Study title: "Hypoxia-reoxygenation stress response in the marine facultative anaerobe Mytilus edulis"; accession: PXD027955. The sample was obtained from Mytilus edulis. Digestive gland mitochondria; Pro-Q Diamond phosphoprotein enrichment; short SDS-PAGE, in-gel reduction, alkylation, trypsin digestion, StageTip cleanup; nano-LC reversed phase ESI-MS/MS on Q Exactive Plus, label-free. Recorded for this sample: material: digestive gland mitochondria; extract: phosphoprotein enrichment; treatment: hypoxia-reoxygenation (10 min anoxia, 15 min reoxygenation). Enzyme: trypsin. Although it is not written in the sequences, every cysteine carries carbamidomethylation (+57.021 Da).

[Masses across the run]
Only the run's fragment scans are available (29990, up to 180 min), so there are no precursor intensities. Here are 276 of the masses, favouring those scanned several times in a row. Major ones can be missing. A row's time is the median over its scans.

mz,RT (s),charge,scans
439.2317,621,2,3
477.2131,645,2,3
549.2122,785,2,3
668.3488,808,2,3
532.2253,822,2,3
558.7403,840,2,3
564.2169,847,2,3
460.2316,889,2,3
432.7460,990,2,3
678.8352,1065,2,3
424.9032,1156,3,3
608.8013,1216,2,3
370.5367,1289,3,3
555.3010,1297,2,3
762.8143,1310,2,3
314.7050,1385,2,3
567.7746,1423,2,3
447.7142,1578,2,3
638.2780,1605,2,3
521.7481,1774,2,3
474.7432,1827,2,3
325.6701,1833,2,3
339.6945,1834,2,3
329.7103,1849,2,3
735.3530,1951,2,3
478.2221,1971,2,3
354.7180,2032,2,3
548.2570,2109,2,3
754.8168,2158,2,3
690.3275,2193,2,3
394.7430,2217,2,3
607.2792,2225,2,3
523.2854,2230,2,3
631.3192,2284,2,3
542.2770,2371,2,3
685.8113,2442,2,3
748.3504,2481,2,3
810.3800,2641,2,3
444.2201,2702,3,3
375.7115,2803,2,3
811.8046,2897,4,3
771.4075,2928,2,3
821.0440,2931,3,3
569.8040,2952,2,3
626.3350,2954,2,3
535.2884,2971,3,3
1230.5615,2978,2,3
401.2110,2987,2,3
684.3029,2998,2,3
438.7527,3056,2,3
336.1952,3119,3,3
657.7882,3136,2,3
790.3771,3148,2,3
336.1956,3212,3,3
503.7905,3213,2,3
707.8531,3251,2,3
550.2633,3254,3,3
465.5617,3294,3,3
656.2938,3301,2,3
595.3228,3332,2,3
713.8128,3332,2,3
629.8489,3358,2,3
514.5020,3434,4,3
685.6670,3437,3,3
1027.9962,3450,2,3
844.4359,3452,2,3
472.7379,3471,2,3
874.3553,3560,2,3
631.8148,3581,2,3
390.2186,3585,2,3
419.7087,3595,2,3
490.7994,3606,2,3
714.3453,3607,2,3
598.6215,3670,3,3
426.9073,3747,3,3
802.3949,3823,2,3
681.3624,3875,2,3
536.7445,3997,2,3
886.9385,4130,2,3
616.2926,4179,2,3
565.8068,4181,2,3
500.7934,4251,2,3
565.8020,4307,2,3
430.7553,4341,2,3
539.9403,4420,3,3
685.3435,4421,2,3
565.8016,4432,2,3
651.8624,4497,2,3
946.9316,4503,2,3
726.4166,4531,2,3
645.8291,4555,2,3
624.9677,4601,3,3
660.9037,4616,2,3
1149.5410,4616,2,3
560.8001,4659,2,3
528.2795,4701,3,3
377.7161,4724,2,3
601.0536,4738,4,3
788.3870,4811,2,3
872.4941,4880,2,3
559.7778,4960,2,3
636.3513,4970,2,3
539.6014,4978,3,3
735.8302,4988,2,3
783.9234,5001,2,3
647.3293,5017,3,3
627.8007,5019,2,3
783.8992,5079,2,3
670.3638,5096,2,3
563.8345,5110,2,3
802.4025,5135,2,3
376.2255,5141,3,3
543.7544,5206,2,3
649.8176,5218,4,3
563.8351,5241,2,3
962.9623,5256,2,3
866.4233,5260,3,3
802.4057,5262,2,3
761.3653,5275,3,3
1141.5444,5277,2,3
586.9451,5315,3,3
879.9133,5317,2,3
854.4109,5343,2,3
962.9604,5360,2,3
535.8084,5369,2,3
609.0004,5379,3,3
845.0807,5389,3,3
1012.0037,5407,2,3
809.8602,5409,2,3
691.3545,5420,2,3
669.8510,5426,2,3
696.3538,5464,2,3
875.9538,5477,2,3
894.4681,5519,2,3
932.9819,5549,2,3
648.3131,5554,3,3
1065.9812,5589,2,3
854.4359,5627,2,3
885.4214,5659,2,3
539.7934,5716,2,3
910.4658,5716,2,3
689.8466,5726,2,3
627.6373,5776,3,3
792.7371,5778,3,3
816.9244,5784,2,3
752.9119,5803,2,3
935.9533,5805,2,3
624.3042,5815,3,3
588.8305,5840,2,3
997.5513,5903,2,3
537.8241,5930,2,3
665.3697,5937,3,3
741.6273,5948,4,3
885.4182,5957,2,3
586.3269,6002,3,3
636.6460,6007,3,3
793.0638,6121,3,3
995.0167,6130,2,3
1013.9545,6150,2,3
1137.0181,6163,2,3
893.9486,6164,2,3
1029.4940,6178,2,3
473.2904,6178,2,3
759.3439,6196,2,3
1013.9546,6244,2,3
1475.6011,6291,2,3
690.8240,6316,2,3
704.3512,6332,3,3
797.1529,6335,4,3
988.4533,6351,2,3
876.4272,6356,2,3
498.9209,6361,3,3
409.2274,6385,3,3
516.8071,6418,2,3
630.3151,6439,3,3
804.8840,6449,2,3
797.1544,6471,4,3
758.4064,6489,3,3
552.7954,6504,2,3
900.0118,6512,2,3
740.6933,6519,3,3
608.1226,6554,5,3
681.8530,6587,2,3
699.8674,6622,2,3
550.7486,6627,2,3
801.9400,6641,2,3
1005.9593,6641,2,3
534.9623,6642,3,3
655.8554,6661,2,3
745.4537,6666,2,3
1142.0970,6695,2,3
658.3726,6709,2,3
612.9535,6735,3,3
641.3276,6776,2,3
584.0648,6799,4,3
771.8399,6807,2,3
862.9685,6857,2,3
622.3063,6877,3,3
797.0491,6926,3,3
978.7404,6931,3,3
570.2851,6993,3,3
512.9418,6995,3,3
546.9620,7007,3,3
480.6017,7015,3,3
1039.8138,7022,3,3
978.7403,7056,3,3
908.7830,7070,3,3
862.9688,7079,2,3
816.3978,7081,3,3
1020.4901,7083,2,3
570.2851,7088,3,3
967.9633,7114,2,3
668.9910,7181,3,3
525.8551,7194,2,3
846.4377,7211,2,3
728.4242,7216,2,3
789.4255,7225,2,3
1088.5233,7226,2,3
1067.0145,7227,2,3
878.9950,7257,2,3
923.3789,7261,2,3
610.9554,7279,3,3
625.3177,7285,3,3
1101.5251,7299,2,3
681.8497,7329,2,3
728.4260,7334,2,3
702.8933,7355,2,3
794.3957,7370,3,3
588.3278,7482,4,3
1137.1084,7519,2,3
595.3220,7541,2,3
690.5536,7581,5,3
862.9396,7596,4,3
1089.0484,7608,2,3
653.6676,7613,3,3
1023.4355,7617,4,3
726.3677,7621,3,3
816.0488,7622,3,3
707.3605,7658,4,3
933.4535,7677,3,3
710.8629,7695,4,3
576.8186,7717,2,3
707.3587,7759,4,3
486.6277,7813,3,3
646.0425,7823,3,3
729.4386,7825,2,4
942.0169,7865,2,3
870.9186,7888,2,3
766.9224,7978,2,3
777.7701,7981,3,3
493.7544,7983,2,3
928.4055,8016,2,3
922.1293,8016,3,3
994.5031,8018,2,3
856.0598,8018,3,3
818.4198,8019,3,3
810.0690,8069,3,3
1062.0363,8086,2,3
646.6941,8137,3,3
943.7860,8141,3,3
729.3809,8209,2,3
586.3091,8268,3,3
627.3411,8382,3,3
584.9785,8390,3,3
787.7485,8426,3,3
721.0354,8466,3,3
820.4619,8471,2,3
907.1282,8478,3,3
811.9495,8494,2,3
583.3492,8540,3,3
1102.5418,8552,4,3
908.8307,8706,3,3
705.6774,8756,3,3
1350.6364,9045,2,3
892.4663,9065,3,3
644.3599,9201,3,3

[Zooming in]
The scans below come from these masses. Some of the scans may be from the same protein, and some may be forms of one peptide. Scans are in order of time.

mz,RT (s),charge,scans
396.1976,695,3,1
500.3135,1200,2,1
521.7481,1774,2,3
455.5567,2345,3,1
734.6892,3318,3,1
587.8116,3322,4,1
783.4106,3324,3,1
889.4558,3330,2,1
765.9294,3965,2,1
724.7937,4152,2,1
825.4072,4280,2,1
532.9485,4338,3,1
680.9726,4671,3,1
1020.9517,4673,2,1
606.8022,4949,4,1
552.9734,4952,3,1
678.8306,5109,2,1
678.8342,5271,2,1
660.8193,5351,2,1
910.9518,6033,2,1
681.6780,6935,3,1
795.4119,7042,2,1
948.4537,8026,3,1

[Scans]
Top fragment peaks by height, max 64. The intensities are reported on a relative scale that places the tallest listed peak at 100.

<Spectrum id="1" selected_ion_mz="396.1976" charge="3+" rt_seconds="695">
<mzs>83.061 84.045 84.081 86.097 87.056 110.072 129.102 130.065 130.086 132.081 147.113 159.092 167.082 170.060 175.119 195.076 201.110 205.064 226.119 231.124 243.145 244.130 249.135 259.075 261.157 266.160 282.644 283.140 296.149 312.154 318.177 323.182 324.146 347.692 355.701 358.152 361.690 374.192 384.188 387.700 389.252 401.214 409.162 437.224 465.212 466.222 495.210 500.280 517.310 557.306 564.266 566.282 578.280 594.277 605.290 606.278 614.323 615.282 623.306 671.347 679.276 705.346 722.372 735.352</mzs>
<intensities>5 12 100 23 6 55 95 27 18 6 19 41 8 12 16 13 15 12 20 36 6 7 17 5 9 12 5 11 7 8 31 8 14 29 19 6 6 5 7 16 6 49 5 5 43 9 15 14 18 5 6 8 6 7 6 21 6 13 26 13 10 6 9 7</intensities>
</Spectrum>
Matched peaks:
mz,ion
147.113,y1
261.157,y2
318.177,y3
465.212,y4
282.644,y5^2
735.352,y8
266.160,b2
566.282,b5
623.306,b6
312.154,b6^2
722.372,b7
361.690,b7^2
129.102,y1-H2O
130.086,y1-NH3
243.145,y2-H2O
244.130,y2-NH3
401.214,y4-CH4SO
500.280,y5-CH4SO
557.306,y6-CH4SO
614.323,y7-CH4SO
671.347,y8-CH4SO
249.135,b2-NH3
605.290,b6-H2O
606.278,b6-NH3
705.346,b7-NH3
358.152,internal-WGGG
84.081,immonium K-NH3
87.056,immonium N
110.072,immonium H
159.092,immonium W
Candidates: {"KHWGGGVM[Oxidation]GNK": 0.99}
Protein: 60S ribosomal protein L7a (MEDL_62980, A0A8S3V1V0)

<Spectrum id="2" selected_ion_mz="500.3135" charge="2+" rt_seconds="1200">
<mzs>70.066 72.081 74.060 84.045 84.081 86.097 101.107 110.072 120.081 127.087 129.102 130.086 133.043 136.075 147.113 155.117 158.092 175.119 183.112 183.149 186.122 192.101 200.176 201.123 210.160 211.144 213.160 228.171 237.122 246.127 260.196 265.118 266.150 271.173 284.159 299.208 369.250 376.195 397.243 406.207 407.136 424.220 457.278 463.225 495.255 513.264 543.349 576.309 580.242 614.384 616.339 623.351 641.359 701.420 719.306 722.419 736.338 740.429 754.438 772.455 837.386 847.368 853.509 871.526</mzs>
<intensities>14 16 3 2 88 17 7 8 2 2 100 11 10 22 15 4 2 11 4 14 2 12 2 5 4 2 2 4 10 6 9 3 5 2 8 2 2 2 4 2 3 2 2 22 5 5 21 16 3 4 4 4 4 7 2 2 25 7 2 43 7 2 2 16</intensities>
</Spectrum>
Matched peaks:
mz,ion
147.113,y1
260.196,y2
543.349,y5
614.384,y6
701.420,y7
772.455,y8
871.526,y9
228.171,b2
299.208,b3
457.278,b5
641.359,b7
740.429,b8
853.509,b9
129.102,y1-H2O
130.086,y1-NH3
754.438,y8-H2O
210.160,b2-H2O
211.144,b2-NH3
623.351,b7-H2O
722.419,b8-H2O
101.107,a1
200.176,a2
266.150,internal-PSV-H2O
284.159,internal-PSV
397.243,internal-PSVI
70.066,immonium P
72.081,immonium V
84.081,immonium K-NH3
86.097,immonium L/I
Candidates: {"KVASAPSVIK": 0.99}
Protein: 60S ribosomal protein L7a (MEDL_62980, A0A8S3V1V0)
Another precursor seems to contribute: YTCISSNR [z=2] - y1 175.119, b2 265.118, y3 376.195, y4 463.225, y5 576.309, y6 736.338, y7 837.386

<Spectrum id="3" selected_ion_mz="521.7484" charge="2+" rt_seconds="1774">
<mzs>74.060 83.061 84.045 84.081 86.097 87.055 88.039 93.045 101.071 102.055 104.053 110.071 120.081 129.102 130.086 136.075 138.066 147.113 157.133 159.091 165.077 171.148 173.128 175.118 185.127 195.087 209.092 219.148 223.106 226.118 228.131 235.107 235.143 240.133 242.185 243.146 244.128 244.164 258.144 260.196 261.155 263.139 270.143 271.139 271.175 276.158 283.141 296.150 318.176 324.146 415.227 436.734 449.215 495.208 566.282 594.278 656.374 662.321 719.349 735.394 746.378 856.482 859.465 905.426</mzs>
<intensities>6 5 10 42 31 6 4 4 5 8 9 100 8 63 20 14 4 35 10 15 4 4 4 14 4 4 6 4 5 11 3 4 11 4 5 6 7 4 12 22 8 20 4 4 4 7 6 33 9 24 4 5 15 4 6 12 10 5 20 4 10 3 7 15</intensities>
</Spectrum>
Relative to scan 1, the neutral mass is about 144.09 Da lighter. Shared peaks include that scan's y1, y2 and y3.
Matched peaks:
mz,ion
147.113,y1
261.155,y2
318.176,y3
449.215,y4
662.321,y7
719.349,y8
905.426,y9
324.146,b2
495.208,b5
594.278,b6
129.102,y1-H2O
130.086,y1-NH3
243.146,y2-H2O
244.128,y2-NH3
296.150,a2
566.282,a6
271.139,internal-GGGV
84.081,immonium K-NH3
87.055,immonium N
104.053,immonium M
110.071,immonium H
159.091,immonium W
Candidates: {"HWGGGVMGNK": 0.99}
Protein: 60S ribosomal protein L7a (MEDL_62980, A0A8S3V1V0)

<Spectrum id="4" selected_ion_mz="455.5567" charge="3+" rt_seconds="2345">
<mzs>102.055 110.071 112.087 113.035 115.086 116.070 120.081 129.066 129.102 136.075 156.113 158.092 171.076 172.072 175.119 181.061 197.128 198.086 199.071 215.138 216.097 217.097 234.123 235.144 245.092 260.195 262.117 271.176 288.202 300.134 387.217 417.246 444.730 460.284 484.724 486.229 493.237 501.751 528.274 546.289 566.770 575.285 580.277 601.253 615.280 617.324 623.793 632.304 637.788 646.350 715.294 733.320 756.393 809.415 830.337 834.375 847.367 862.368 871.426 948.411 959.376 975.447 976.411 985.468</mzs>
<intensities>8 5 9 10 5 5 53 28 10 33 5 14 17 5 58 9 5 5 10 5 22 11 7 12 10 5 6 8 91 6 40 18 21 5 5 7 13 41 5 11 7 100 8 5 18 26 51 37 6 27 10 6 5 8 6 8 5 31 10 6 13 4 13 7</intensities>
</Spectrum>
Matched peaks:
mz,ion
175.119,y1
288.202,y2
417.246,y3
546.289,y4
617.324,y5
387.217,y6^2
444.730,y7^2
501.751,y8^2
575.285,y9^2
632.304,y10^2
216.097,b2
948.411,b8
158.092,y1-NH3
271.176,y2-NH3
528.274,y4-H2O
756.393,y6-NH3
871.426,y7-NH3
985.468,y8-NH3
493.237,y8-NH3^2
566.770,y9-NH3^2
623.793,y10-NH3^2
198.086,b2-H2O
199.071,b2-NH3
234.123,internal-NF-CO
262.117,internal-NF
486.229,internal-RAEE
102.055,immonium E
112.087,immonium R-NH3
120.081,immonium F
Candidates: {"TNFNDRAEEIR": 0.99}
Protein: 60S ribosomal protein L7a (MEDL_62980, A0A8S3V1V0)

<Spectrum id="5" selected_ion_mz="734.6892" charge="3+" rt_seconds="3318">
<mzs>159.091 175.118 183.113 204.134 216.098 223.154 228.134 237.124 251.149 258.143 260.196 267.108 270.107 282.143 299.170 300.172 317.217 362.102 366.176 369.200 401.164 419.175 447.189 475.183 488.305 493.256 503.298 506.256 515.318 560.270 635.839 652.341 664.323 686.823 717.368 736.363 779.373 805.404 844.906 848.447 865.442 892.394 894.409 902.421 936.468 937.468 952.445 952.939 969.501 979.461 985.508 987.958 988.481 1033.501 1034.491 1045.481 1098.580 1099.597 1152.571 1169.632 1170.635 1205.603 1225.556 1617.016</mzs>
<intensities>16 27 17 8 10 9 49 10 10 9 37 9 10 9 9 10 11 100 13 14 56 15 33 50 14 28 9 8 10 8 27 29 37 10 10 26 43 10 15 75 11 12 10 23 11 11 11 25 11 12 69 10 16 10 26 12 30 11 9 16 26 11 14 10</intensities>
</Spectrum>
Matched peaks:
mz,ion
175.118,y1
369.200,y3
506.256,y4
664.323,y6
848.447,y8
985.508,y9
493.256,y9^2
1098.580,y10
1169.632,y11
635.839,y12^2
779.373,y15^2
844.906,y16^2
952.445,y18^2
987.958,y19^2
228.134,b2
299.170,b3
979.461,y19-NH3^2
282.143,b3-NH3
419.175,internal-SHGH
Candidates: {"INATNMGDDTALHLAASHGHR": 0.99}
Protein: ILK (MEDL_63016, A0A8S3V1Y2)

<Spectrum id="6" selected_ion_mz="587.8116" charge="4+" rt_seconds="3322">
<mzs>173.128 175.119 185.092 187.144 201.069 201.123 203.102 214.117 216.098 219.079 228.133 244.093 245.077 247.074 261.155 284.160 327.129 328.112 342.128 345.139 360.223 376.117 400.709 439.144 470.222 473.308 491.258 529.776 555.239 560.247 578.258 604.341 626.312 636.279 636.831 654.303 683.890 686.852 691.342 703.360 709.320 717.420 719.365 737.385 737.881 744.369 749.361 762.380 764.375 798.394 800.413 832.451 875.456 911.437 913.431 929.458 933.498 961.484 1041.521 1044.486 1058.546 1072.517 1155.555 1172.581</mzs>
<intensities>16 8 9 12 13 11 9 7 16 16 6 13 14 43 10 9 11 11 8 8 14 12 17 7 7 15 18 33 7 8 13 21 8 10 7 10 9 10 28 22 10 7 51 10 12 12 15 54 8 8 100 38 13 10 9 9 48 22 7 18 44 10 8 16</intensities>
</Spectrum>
Matched peaks:
mz,ion
261.155,y2
717.420,y6
832.451,y7
961.484,y8
1058.546,y9
529.776,y9^2
1172.581,y10
686.852,y12^2
737.385,y13^2
578.258,b5
691.342,b6
762.380,b7
875.456,b8
1041.521,y9-NH3
1155.555,y10-NH3
560.247,b5-H2O
744.369,b7-H2O
636.831,b12-H2O^2
342.128,internal-PED
470.222,internal-PEDK
737.881,y13^2+i
Candidates: {"KTCTSLAITTVNPEDKSQLNK": 0.99}
Protein: 60S ribosomal protein L7a (MEDL_62980, A0A8S3V1V0)

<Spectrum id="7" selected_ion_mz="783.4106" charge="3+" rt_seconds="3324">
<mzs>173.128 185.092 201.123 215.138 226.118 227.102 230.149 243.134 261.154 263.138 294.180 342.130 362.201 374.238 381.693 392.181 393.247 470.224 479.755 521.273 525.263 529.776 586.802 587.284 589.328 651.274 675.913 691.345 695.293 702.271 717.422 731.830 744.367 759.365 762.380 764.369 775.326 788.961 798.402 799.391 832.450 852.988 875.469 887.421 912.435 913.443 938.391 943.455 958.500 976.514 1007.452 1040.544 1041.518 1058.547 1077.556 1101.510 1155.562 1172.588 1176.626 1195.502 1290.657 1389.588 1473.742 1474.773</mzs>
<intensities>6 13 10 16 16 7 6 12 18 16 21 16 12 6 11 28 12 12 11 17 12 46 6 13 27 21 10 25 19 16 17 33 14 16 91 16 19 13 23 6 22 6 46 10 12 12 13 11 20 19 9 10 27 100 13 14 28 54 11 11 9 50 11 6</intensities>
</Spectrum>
Same neutral mass as scan 6, at another charge and at about the same time. Recurring here: scan 6's b7, b8, y2, y6, y7, y9, y9^2 and y10.
Matched peaks:
mz,ion
261.154,y2
374.238,y3
589.328,y5
717.422,y6
832.450,y7
1058.547,y9
529.776,y9^2
1172.588,y10
586.802,y10^2
1473.742,y13
230.149,b2
691.345,b6
762.380,b7
381.693,b7^2
875.469,b8
976.514,b9
1077.556,b10
1176.626,b11
1290.657,b12
1040.544,y9-H2O
1041.518,y9-NH3
1155.562,y10-NH3
744.367,b7-H2O
958.500,b9-H2O
479.755,b9-H2O^2
173.128,internal-SL-CO
201.123,internal-SL
215.138,internal-IT
227.102,internal-PE
342.130,internal-PED
470.224,internal-PEDK
Candidates: {"KTCTSLAITTVNPEDKSQLNK": 0.99}
Protein: 60S ribosomal protein L7a (MEDL_62980, A0A8S3V1V0)

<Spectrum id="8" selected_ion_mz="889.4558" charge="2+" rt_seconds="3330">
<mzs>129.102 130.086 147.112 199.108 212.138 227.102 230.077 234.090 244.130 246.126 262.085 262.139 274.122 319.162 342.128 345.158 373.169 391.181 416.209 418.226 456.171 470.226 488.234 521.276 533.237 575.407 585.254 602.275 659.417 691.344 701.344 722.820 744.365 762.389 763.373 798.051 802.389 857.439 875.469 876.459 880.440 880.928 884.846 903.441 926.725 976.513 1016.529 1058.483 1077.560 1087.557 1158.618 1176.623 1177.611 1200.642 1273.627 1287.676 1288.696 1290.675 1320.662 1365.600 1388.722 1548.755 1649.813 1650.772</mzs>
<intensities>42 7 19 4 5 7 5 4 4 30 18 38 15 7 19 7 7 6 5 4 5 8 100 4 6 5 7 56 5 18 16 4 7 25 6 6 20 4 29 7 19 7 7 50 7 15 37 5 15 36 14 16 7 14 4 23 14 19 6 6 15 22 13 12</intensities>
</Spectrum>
Compared with scan 7, this peptide measures about 570.31 Da lighter. The peaks in common include scan 7's b6, b7, b8, b9, b10, b11 and b12. Shifted by that mass: that scan's y6 to 147.112 (y1 here), y7 to 262.139 (y2 here), y9 to 488.234 (y4 here), y10 to 602.275 (y5 here), y13 to 903.441 (y8 here).
Matched peaks:
mz,ion
147.112,y1
262.139,y2
391.181,y3
488.234,y4
602.275,y5
701.344,y6
802.389,y7
903.441,y8
1016.529,y9
1087.557,y10
1200.642,y11
1287.676,y12
1388.722,y13
1548.755,y14
1649.813,y15
691.344,b6
762.389,b7
875.469,b8
976.513,b9
1077.560,b10
1176.623,b11
1290.675,b12
129.102,y1-H2O
130.086,y1-NH3
244.130,y2-H2O
373.169,y3-H2O
470.226,y4-H2O
585.254,y5-NH3
212.138,b2-H2O
744.365,b7-H2O
1158.618,b11-H2O
1273.627,b12-NH3
880.440,precursor-H2O^2
880.928,precursor-NH3^2
199.108,internal-PE-CO
227.102,internal-PE
234.090,internal-TC-CO
262.085,internal-TC
342.128,internal-PED
456.171,internal-NPED
Candidates: {"KTCTSLAITTVNPEDK": 0.99}
Protein: 60S ribosomal protein L7a (MEDL_62980, A0A8S3V1V0)

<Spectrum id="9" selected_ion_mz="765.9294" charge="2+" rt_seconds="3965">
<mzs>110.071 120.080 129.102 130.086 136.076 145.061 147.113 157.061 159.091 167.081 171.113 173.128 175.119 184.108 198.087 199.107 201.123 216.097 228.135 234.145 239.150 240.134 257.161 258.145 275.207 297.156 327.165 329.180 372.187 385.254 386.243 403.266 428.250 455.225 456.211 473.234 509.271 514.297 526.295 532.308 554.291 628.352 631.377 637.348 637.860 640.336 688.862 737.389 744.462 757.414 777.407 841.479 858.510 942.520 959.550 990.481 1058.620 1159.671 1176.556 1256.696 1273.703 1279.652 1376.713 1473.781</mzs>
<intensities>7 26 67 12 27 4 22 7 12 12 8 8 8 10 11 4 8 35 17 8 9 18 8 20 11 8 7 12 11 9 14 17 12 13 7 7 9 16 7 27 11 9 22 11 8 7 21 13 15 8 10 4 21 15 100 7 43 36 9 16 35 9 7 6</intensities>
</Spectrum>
Matched peaks:
mz,ion
147.113,y1
275.207,y2
403.266,y3
532.308,y4
631.377,y5
744.462,y6
858.510,y7
959.550,y8
1058.620,y9
1159.671,y10
1273.703,y11
145.061,b2
258.145,b3
372.187,b4
473.234,b5
129.102,y1-H2O
130.086,y1-NH3
385.254,y3-H2O
386.243,y3-NH3
514.297,y4-H2O
841.479,y7-NH3
942.520,y8-NH3
628.352,y11-H2O^2
240.134,b3-H2O
455.225,b5-H2O
456.211,b5-NH3
554.291,b6-H2O
757.414,precursor-NH3^2
171.113,internal-GI
173.128,internal-TV-CO
198.087,internal-NT-H2O
201.123,internal-TV
216.097,internal-NT
228.135,internal-IN
257.161,internal-QK
329.180,internal-INT
428.250,internal-INTV
Candidates: {"SGINTVTNLVEQKK": 0.99}
Protein: 60S ribosomal protein L7a (MEDL_62980, A0A8S3V1V0)

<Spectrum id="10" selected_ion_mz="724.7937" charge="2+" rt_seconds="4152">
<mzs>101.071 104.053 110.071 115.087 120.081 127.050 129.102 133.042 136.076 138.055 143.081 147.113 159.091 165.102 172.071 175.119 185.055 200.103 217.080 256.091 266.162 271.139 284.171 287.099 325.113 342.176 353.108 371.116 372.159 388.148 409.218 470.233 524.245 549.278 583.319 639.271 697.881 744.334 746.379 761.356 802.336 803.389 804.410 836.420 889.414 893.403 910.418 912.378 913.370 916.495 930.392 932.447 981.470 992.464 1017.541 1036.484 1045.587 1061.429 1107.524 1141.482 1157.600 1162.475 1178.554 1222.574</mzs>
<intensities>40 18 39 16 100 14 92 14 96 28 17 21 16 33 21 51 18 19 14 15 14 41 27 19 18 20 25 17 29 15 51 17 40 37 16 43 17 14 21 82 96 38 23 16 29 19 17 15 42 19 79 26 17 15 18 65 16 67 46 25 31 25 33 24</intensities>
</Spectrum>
Matched peaks:
mz,ion
175.119,y1
409.218,y3
524.245,y4
639.271,y5
802.336,y6
930.392,y7
1061.429,y8
1162.475,y9
172.071,b2
287.099,b3
388.148,b4
912.378,y7-H2O
913.370,y7-NH3
371.116,b4-NH3
101.071,immonium Q
104.053,immonium M
120.081,immonium F
136.076,immonium Y
Candidates: {"GNDTMQYDDFSR": 0.99}
Protein: Calcium uptake protein 3, mitochondrial (MEDL_36488, A0A8S3SX08)

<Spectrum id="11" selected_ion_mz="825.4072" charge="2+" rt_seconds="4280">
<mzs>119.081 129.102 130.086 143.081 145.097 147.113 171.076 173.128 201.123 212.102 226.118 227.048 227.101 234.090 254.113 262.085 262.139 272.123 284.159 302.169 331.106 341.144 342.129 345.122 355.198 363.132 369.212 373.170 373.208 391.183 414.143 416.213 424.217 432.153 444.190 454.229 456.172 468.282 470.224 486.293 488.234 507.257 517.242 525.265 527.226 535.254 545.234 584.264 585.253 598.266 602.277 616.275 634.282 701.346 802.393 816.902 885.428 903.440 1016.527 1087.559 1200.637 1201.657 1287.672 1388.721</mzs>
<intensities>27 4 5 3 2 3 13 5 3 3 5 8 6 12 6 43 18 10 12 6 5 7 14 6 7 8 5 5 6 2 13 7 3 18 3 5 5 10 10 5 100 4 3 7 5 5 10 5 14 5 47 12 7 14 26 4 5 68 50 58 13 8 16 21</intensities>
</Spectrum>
Relative to scan 8, this peptide measures about 128.10 Da lighter. Recurring here: that scan's y6, y7, y8, y9, y10, y11, y12 and y13. Moved by the same mass: scan 8's b7 to 634.282 (b6 here).
Matched peaks:
mz,ion
147.113,y1
262.139,y2
391.183,y3
488.234,y4
602.277,y5
701.346,y6
802.393,y7
903.440,y8
1016.527,y9
1087.559,y10
1200.637,y11
1287.672,y12
1388.721,y13
262.085,b2
363.132,b3
634.282,b6
129.102,y1-H2O
130.086,y1-NH3
373.170,y3-H2O
470.224,y4-H2O
584.264,y5-H2O
585.253,y5-NH3
885.428,y8-H2O
345.122,b3-H2O
432.153,b4-H2O
545.234,b5-H2O
616.275,b6-H2O
234.090,a2
173.128,internal-SL-CO
201.123,internal-SL
212.102,internal-NP
227.101,internal-PE
284.159,internal-TSL-H2O
302.169,internal-TSL
341.144,internal-NPE
342.129,internal-PED
373.208,internal-TSLA
416.213,internal-TTVN
456.172,internal-NPED
Candidates: {"TCTSLAITTVNPEDK": 0.99}
Protein: 60S ribosomal protein L7a (MEDL_62980, A0A8S3V1V0)

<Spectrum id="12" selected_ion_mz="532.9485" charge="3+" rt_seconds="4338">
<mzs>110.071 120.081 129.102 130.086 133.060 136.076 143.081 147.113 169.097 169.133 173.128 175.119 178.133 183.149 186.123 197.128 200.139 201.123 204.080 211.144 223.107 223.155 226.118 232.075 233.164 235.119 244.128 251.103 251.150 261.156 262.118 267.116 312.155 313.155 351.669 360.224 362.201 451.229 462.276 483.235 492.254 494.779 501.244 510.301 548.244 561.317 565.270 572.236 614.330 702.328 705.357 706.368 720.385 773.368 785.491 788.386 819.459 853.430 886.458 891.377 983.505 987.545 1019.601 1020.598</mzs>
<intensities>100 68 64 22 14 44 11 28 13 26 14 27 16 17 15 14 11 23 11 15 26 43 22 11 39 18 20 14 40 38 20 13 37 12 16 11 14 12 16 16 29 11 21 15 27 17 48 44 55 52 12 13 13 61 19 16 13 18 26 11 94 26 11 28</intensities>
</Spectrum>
Matched peaks:
mz,ion
175.119,y1
451.229,y3
226.118,y3^2
565.270,y4
702.328,y5
351.669,y5^2
773.368,y6
886.458,y7
983.505,y8
492.254,y8^2
251.150,b2
501.244,b4
614.330,b5
548.244,y4-NH3
483.235,b4-H2O
223.155,a2
173.128,internal-LS-CO
183.149,internal-LP-CO
201.123,internal-LS
211.144,internal-LP
223.107,internal-SY-CO
251.103,internal-SY
262.118,internal-NF
110.071,immonium H
120.081,immonium F
136.076,immonium Y
Candidates: {"HLSYLPLAHNFER": 0.99}
Protein: Long-chain-fatty-acid--CoA ligase (MEDL_50360, A0A8S3U202)

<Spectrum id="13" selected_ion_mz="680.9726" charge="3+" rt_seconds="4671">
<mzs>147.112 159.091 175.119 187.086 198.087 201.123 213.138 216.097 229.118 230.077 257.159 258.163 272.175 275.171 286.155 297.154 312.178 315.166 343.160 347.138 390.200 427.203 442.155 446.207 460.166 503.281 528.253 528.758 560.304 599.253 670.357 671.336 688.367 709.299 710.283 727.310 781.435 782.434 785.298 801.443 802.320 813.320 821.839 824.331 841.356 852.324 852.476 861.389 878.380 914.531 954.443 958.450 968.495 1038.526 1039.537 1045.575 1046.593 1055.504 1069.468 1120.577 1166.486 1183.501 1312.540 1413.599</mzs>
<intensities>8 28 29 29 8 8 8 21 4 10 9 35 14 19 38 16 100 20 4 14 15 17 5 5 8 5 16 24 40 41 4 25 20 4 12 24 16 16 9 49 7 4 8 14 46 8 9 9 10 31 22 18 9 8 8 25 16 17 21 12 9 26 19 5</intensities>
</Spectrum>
Matched peaks:
mz,ion
175.119,y1
312.178,y2
427.203,y3
599.253,y5
727.310,y6
841.356,y7
954.443,y8
1069.468,y9
1183.501,y10
1312.540,y11
1413.599,y12
821.839,y14^2
878.380,y15^2
286.155,b2
709.299,y6-H2O
710.283,y6-NH3
824.331,y7-NH3
1166.486,y10-NH3
813.320,y14-NH3^2
258.163,a2
198.087,internal-NT-H2O
201.123,internal-LD-CO
216.097,internal-NT
229.118,internal-LD
230.077,internal-DN
343.160,internal-LDN
460.166,internal-DNTE
159.091,immonium W
Candidates: {"VWLDNTENDLNQGDDHR": 0.99}
Protein: ILK (MEDL_63016, A0A8S3V1Y2)
Another precursor seems to contribute: VSQMIIQGLDQK [z=2] - y1 147.112, y2 275.171, b3 315.166, y3 390.200, b4 446.207, y4 503.281, y5 560.304, y6 688.367, y7 801.443, y8 914.531, y9 1045.575

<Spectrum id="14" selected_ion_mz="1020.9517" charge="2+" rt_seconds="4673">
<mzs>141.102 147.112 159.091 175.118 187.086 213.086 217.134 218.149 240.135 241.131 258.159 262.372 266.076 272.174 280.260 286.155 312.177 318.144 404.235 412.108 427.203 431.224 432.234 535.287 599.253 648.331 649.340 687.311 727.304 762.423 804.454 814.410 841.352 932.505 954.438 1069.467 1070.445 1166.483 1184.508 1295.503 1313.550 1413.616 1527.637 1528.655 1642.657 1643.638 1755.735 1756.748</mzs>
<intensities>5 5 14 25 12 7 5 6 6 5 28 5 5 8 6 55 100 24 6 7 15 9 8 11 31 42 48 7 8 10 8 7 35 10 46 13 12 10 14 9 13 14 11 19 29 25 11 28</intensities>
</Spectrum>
The same neutral mass as scan 13, at another charge and at about the same time. Recurring here: that scan's y2, y3, y5, y6, y7, y8, y9 and y12.
Matched peaks:
mz,ion
175.118,y1
312.177,y2
427.203,y3
599.253,y5
727.304,y6
841.352,y7
954.438,y8
1069.467,y9
1413.616,y12
1527.637,y13
1642.657,y14
1755.735,y15
286.155,b2
1166.483,y10-NH3
1295.503,y11-NH3
1070.445,b9-NH3
258.159,a2
159.091,immonium W
Candidates: {"VWLDNTENDLNQGDDHR": 0.99}
Protein: ILK (MEDL_63016, A0A8S3V1Y2)

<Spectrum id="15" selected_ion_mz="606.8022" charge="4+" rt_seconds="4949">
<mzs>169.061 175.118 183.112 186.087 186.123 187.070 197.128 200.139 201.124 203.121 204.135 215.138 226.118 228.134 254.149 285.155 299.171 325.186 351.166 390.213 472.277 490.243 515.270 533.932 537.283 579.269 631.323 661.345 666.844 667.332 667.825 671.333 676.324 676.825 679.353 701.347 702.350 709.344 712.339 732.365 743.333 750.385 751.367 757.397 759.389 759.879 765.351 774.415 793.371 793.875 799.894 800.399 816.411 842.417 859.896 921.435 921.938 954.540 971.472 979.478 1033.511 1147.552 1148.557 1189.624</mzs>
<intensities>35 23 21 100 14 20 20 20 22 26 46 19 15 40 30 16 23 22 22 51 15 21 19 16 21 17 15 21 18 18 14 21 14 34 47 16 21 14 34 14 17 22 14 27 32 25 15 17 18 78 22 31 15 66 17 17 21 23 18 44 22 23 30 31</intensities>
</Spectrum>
Matched peaks:
mz,ion
204.135,y2
390.213,y3
537.283,y4
679.353,y6
842.417,y7
979.478,y8
490.243,y8^2
1189.624,y10
799.894,y14^2
921.435,y16^2
671.333,y18^3
709.344,y19^3
186.087,b2
299.171,b3
186.123,y2-H2O
169.061,b2-NH3
285.155,internal-NAV
800.399,y14^2+i
921.938,y16^2+i
Candidates: {"ANINAVNEHGNTPLHYAAFWGK": 0.99}
Protein: ILK (MEDL_63016, A0A8S3V1Y2)

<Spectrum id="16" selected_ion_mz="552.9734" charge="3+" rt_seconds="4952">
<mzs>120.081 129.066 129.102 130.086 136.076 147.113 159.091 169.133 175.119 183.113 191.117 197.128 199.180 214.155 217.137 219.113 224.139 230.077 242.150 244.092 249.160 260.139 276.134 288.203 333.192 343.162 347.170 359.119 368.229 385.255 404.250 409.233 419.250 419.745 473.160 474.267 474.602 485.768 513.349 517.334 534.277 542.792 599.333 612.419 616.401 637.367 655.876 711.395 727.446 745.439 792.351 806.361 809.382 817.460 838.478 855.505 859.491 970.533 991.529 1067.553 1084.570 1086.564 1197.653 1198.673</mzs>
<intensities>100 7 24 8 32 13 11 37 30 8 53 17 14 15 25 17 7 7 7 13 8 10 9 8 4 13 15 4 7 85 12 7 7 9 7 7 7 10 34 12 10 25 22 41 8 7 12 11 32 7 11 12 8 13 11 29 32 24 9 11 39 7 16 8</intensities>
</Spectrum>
Matched peaks:
mz,ion
175.119,y1
288.203,y2
385.255,y3
513.349,y4
612.419,y5
727.446,y6
855.505,y7
970.533,y8
485.768,y8^2
1084.570,y9
542.792,y9^2
1197.653,y10
599.333,y10^2
655.876,y11^2
219.113,b2
347.170,b3
368.229,y3-NH3
838.478,y7-NH3
419.250,y7-H2O^2
419.745,y7-NH3^2
1067.553,y9-NH3
534.277,y9-NH3^2
711.395,y12-NH3^2
191.117,a2
214.155,internal-QL-CO
230.077,internal-ND
242.150,internal-QL
244.092,internal-DQ
276.134,internal-FQ
343.162,internal-LND
359.119,internal-DQD
473.160,internal-NDQD
120.081,immonium F
Candidates: {"AFQLLNDQDVKPIR": 0.99}
Protein: DAO (MEDL_40358, A0A8S3T6B5)
Another precursor seems to contribute: LMNEVLSGIK [z=2] - y1 147.113, y4 404.250, y5 517.334, y6 616.401, y8 859.491

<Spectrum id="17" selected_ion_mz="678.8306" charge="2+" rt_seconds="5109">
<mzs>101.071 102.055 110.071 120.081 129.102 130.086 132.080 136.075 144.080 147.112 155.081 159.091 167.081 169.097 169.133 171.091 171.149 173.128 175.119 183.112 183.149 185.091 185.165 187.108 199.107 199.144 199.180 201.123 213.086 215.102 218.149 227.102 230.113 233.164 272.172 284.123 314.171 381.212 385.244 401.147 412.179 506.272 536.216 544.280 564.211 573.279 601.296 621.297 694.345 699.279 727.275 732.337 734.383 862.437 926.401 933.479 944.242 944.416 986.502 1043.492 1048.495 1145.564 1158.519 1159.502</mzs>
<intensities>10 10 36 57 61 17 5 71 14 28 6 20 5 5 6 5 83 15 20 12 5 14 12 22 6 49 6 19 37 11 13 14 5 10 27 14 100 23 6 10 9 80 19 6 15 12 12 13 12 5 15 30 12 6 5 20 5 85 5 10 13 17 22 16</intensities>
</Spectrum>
Matched peaks:
mz,ion
147.112,y1
218.149,y2
732.337,y6
944.416,y8
1043.492,y9
1158.519,y10
199.144,b2
314.171,b3
129.102,y1-H2O
130.086,y1-NH3
201.123,y2-NH3
926.401,y8-H2O
171.149,a2
185.091,internal-PD-CO
187.108,internal-VD-CO
213.086,internal-PD
215.102,internal-VD
727.275,internal-PDM[Oxidation]GYF
120.081,immonium F
136.075,immonium Y
Candidates: {"VVDVPDM[Oxidation]GYFAK": 0.98}
Protein: Long-chain-fatty-acid--CoA ligase (MEDL_50360, A0A8S3U202)

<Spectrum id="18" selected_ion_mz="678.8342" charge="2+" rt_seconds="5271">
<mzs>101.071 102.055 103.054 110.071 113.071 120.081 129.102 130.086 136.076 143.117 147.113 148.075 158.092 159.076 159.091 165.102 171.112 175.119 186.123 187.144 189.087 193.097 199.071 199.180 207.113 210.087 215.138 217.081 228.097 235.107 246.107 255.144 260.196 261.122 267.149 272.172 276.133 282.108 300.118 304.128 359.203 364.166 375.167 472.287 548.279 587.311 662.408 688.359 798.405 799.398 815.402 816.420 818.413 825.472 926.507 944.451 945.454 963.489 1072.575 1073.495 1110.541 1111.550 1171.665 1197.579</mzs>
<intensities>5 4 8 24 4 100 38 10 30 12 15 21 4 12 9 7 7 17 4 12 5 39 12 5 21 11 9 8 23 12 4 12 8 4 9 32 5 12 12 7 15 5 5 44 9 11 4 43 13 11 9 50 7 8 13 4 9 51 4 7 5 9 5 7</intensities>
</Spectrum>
Matched peaks:
mz,ion
175.119,y1
272.172,y2
359.203,y3
472.287,y4
587.311,y5
688.359,y6
816.420,y7
963.489,y8
1110.541,y9
1197.579,y10
159.076,b2
246.107,b3
158.092,y1-NH3
255.144,y2-NH3
798.405,y7-H2O
799.398,y7-NH3
228.097,b3-H2O
375.167,b4-H2O
189.087,internal-TD-CO
199.071,internal-TD-H2O
207.113,internal-SF-CO
217.081,internal-TD
235.107,internal-SF
276.133,internal-FQ
101.071,immonium Q
120.081,immonium F
1111.550,y9+i
Candidates: {"ASSFFQTDLSPR isolated at M+1": 0.99}
Protein: MTMR10_11_12 (MEDL_19176, A0A8S3RDG2)

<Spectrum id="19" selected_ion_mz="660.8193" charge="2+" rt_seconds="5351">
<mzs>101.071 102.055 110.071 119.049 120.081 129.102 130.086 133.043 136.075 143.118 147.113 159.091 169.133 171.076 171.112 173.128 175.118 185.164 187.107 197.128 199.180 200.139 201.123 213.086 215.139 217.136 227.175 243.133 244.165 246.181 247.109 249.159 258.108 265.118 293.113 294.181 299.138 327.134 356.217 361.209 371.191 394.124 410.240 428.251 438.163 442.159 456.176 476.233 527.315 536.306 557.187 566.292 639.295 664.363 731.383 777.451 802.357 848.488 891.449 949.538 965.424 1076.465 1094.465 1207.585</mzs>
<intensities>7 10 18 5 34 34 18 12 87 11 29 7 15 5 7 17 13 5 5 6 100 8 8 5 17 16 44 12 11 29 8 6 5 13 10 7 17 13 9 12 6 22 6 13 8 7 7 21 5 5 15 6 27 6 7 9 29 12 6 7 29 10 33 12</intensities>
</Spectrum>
Matched peaks:
mz,ion
147.113,y1
246.181,y2
361.209,y3
476.233,y4
639.295,y5
802.357,y6
965.424,y7
1094.465,y8
227.175,b2
356.217,b3
129.102,y1-H2O
130.086,y1-NH3
199.180,a2
215.139,internal-LE-CO
243.133,internal-LE
265.118,internal-EY-CO
293.113,internal-EY
299.138,internal-YY-CO
327.134,internal-YY
394.124,internal-YDD
438.163,internal-EYY-H2O
442.159,internal-YYD
456.176,internal-EYY
557.187,internal-YYDD
102.055,immonium E
136.075,immonium Y
Candidates: {"LLEYYYDDVK": 0.99}
Protein: Long-chain-fatty-acid--CoA ligase (MEDL_50360, A0A8S3U202)

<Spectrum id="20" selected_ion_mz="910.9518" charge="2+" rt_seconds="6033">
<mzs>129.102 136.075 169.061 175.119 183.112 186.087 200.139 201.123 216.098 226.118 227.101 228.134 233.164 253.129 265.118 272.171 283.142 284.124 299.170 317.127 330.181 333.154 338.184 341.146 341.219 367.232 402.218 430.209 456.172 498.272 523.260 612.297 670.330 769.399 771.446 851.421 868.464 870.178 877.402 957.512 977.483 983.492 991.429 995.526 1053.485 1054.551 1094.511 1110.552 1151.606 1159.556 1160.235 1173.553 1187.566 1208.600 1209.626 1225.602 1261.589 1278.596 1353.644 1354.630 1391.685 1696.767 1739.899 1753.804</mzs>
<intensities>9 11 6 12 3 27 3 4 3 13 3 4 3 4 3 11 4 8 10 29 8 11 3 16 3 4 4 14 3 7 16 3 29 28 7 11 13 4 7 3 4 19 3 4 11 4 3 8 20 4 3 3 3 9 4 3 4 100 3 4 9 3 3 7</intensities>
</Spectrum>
Matched peaks:
mz,ion
175.119,y1
851.421,y7
1053.485,y9
1278.596,y11
1391.685,y12
317.127,b3
430.209,b4
402.218,a4
299.170,internal-ANL
341.219,internal-NLL
Candidates: {"MANLLPQSDVATFEER": 0.90}
Protein: MTMR10_11_12 (MEDL_19176, A0A8S3RDG2)

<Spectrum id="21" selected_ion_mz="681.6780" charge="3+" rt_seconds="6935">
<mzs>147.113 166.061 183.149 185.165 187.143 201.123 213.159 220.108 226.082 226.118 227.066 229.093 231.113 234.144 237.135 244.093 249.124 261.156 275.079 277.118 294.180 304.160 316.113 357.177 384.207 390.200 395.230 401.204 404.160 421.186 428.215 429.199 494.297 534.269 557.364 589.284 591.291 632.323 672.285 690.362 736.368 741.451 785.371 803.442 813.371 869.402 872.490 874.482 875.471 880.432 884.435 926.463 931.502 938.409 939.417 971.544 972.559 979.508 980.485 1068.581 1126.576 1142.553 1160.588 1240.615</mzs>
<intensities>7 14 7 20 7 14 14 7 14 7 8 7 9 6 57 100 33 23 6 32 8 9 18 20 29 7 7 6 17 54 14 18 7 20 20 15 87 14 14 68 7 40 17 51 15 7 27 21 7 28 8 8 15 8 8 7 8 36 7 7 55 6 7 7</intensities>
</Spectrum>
Matched peaks:
mz,ion
147.113,y1
261.156,y2
421.186,y3
534.269,y4
591.291,y5
690.362,y6
803.442,y7
874.482,y8
931.502,y9
244.093,b2
357.177,b3
428.215,b4
672.285,b6
785.371,b7
884.435,b8
404.160,y3-NH3
1142.553,y11-NH3
226.082,b2-H2O
227.066,b2-NH3
185.165,internal-LV-CO
213.159,internal-LV
229.093,internal-NN
275.079,internal-CN
316.113,internal-AED
429.199,internal-IAED
Candidates: {"DQIAEDLVNNGAIVGICNK": 0.99}
Protein: ILK (MEDL_63016, A0A8S3V1Y2)

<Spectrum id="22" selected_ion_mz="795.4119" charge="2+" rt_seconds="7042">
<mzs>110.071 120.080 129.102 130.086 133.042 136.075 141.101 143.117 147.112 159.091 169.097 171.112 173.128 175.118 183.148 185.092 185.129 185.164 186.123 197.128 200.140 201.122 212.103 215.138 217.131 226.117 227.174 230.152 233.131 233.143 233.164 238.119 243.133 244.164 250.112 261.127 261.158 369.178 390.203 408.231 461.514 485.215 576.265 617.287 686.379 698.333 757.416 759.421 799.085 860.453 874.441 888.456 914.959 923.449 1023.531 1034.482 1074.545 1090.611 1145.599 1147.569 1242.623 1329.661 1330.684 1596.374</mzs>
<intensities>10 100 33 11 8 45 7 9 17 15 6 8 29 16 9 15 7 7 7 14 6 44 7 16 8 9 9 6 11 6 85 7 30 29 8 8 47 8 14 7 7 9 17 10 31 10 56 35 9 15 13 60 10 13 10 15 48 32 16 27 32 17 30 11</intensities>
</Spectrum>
Matched peaks:
mz,ion
175.118,y1
686.379,y6
757.416,y7
888.456,y8
1242.623,y11
1329.661,y12
261.158,b2
233.164,a2
141.101,internal-PA-CO
169.097,internal-PA
185.092,internal-SP
185.129,internal-AL
197.128,internal-LT-H2O
215.138,internal-LT
369.178,internal-APEA
120.080,immonium F
159.091,immonium W
Candidates: {"LFSPAWMAPEALTR": 0.99}
Protein: ILK (MEDL_63016, A0A8S3V1Y2)

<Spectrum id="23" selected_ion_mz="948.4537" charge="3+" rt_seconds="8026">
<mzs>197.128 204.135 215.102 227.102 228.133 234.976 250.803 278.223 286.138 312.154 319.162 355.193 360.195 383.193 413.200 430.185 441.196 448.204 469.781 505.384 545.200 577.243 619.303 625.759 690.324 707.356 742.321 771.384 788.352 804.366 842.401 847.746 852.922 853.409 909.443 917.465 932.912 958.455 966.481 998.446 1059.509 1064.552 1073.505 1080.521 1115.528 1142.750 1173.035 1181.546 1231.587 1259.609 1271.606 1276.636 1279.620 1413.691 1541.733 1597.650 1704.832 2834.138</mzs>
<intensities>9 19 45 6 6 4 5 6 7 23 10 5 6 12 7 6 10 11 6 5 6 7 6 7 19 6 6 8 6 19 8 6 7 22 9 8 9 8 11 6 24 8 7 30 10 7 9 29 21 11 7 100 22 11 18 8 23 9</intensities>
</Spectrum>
Matched peaks:
mz,ion
204.135,y2
319.162,y3
448.204,y4
577.243,y5
690.324,y6
804.366,y7
917.465,y8
1080.521,y9
1276.636,y11
1413.691,y12
707.356,y12^2
1541.733,y14
771.384,y14^2
1704.832,y15
852.922,y15^2
909.443,y16^2
966.481,y17^2
1059.509,y18^2
1181.546,y20^2
1279.620,y22^2
853.409,y22^3
215.102,b2
286.138,b3
383.193,b4
430.185,y4-H2O
1259.609,y11-NH3
1115.528,y19-NH3^2
1173.035,y20-NH3^2
197.128,internal-PV
228.133,internal-NL
312.154,internal-PVD
360.195,internal-PVY
441.196,internal-PVDE
545.200,internal-DEWN
Candidates: {"DVAPVDEWNLYGAHPVYLNLEEDGK": 0.99}
Protein: MGAM (MEDL_63474, A0A8S3V2B5)

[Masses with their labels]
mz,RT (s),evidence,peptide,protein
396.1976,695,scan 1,KHWGGGVM[Oxidation]GNK,60S ribosomal protein L7a (A0A8S3V1V0)
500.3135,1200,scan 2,KVASAPSVIK,60S ribosomal protein L7a (A0A8S3V1V0)
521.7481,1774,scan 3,HWGGGVMGNK,60S ribosomal protein L7a (A0A8S3V1V0)
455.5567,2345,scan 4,TNFNDRAEEIR,60S ribosomal protein L7a (A0A8S3V1V0)
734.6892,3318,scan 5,INATNMGDDTALHLAASHGHR,ILK (A0A8S3V1Y2)
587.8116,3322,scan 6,KTCTSLAITTVNPEDKSQLNK,60S ribosomal protein L7a (A0A8S3V1V0)
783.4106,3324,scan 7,KTCTSLAITTVNPEDKSQLNK,60S ribosomal protein L7a (A0A8S3V1V0)
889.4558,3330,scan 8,KTCTSLAITTVNPEDK,60S ribosomal protein L7a (A0A8S3V1V0)
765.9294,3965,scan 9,SGINTVTNLVEQKK,60S ribosomal protein L7a (A0A8S3V1V0)
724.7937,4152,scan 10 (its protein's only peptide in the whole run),GNDTMQYDDFSR,"Calcium uptake protein 3, mitochondrial (A0A8S3SX08) (rests on one peptide)"
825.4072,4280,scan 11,TCTSLAITTVNPEDK,60S ribosomal protein L7a (A0A8S3V1V0)
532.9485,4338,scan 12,HLSYLPLAHNFER,Long-chain-fatty-acid--CoA ligase (A0A8S3U202)
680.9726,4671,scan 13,VWLDNTENDLNQGDDHR,ILK (A0A8S3V1Y2)
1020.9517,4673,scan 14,VWLDNTENDLNQGDDHR,ILK (A0A8S3V1Y2)
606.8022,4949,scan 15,ANINAVNEHGNTPLHYAAFWGK,ILK (A0A8S3V1Y2)
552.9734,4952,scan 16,AFQLLNDQDVKPIR,DAO (A0A8S3T6B5)
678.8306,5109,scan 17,VVDVPDM[Oxidation]GYFAK,Long-chain-fatty-acid--CoA ligase (A0A8S3U202)
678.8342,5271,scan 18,ASSFFQTDLSPR isolated at M+1,MTMR10_11_12 (A0A8S3RDG2)
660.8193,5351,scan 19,LLEYYYDDVK,Long-chain-fatty-acid--CoA ligase (A0A8S3U202)
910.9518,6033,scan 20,MANLLPQSDVATFEER,MTMR10_11_12 (A0A8S3RDG2)
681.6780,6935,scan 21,DQIAEDLVNNGAIVGICNK,ILK (A0A8S3V1Y2)
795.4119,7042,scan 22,LFSPAWMAPEALTR,ILK (A0A8S3V1Y2)
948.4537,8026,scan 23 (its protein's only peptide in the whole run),DVAPVDEWNLYGAHPVYLNLEEDGK,MGAM (A0A8S3V2B5) (rests on one peptide)

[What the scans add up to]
- Scans 1, 2, 3, 4, 6, 7, 8, 9 and 11: 8 peptides of 60S ribosomal protein L7a (MEDL_62980, A0A8S3V1V0). These scans cover residues 10-19, 138-151, 197-217 and 224-245 of its 266 residues.
- Scans 5, 13, 14, 15, 21 and 22: 5 peptides of ILK (MEDL_63016, A0A8S3V1Y2). These scans cover residues 18-34, 60-80, 91-131 and 347-360 of its 417 residues.
- Scans 12, 17 and 19: 3 peptides of Long-chain-fatty-acid--CoA ligase (MEDL_50360, A0A8S3U202). These scans cover residues 65-74, 299-311 and 475-486 of its 682 residues.
- Scans 18 and 20: 2 peptides of MTMR10_11_12 (MEDL_19176, A0A8S3RDG2). These scans cover residues 39-50 and 289-304 of its 479 residues.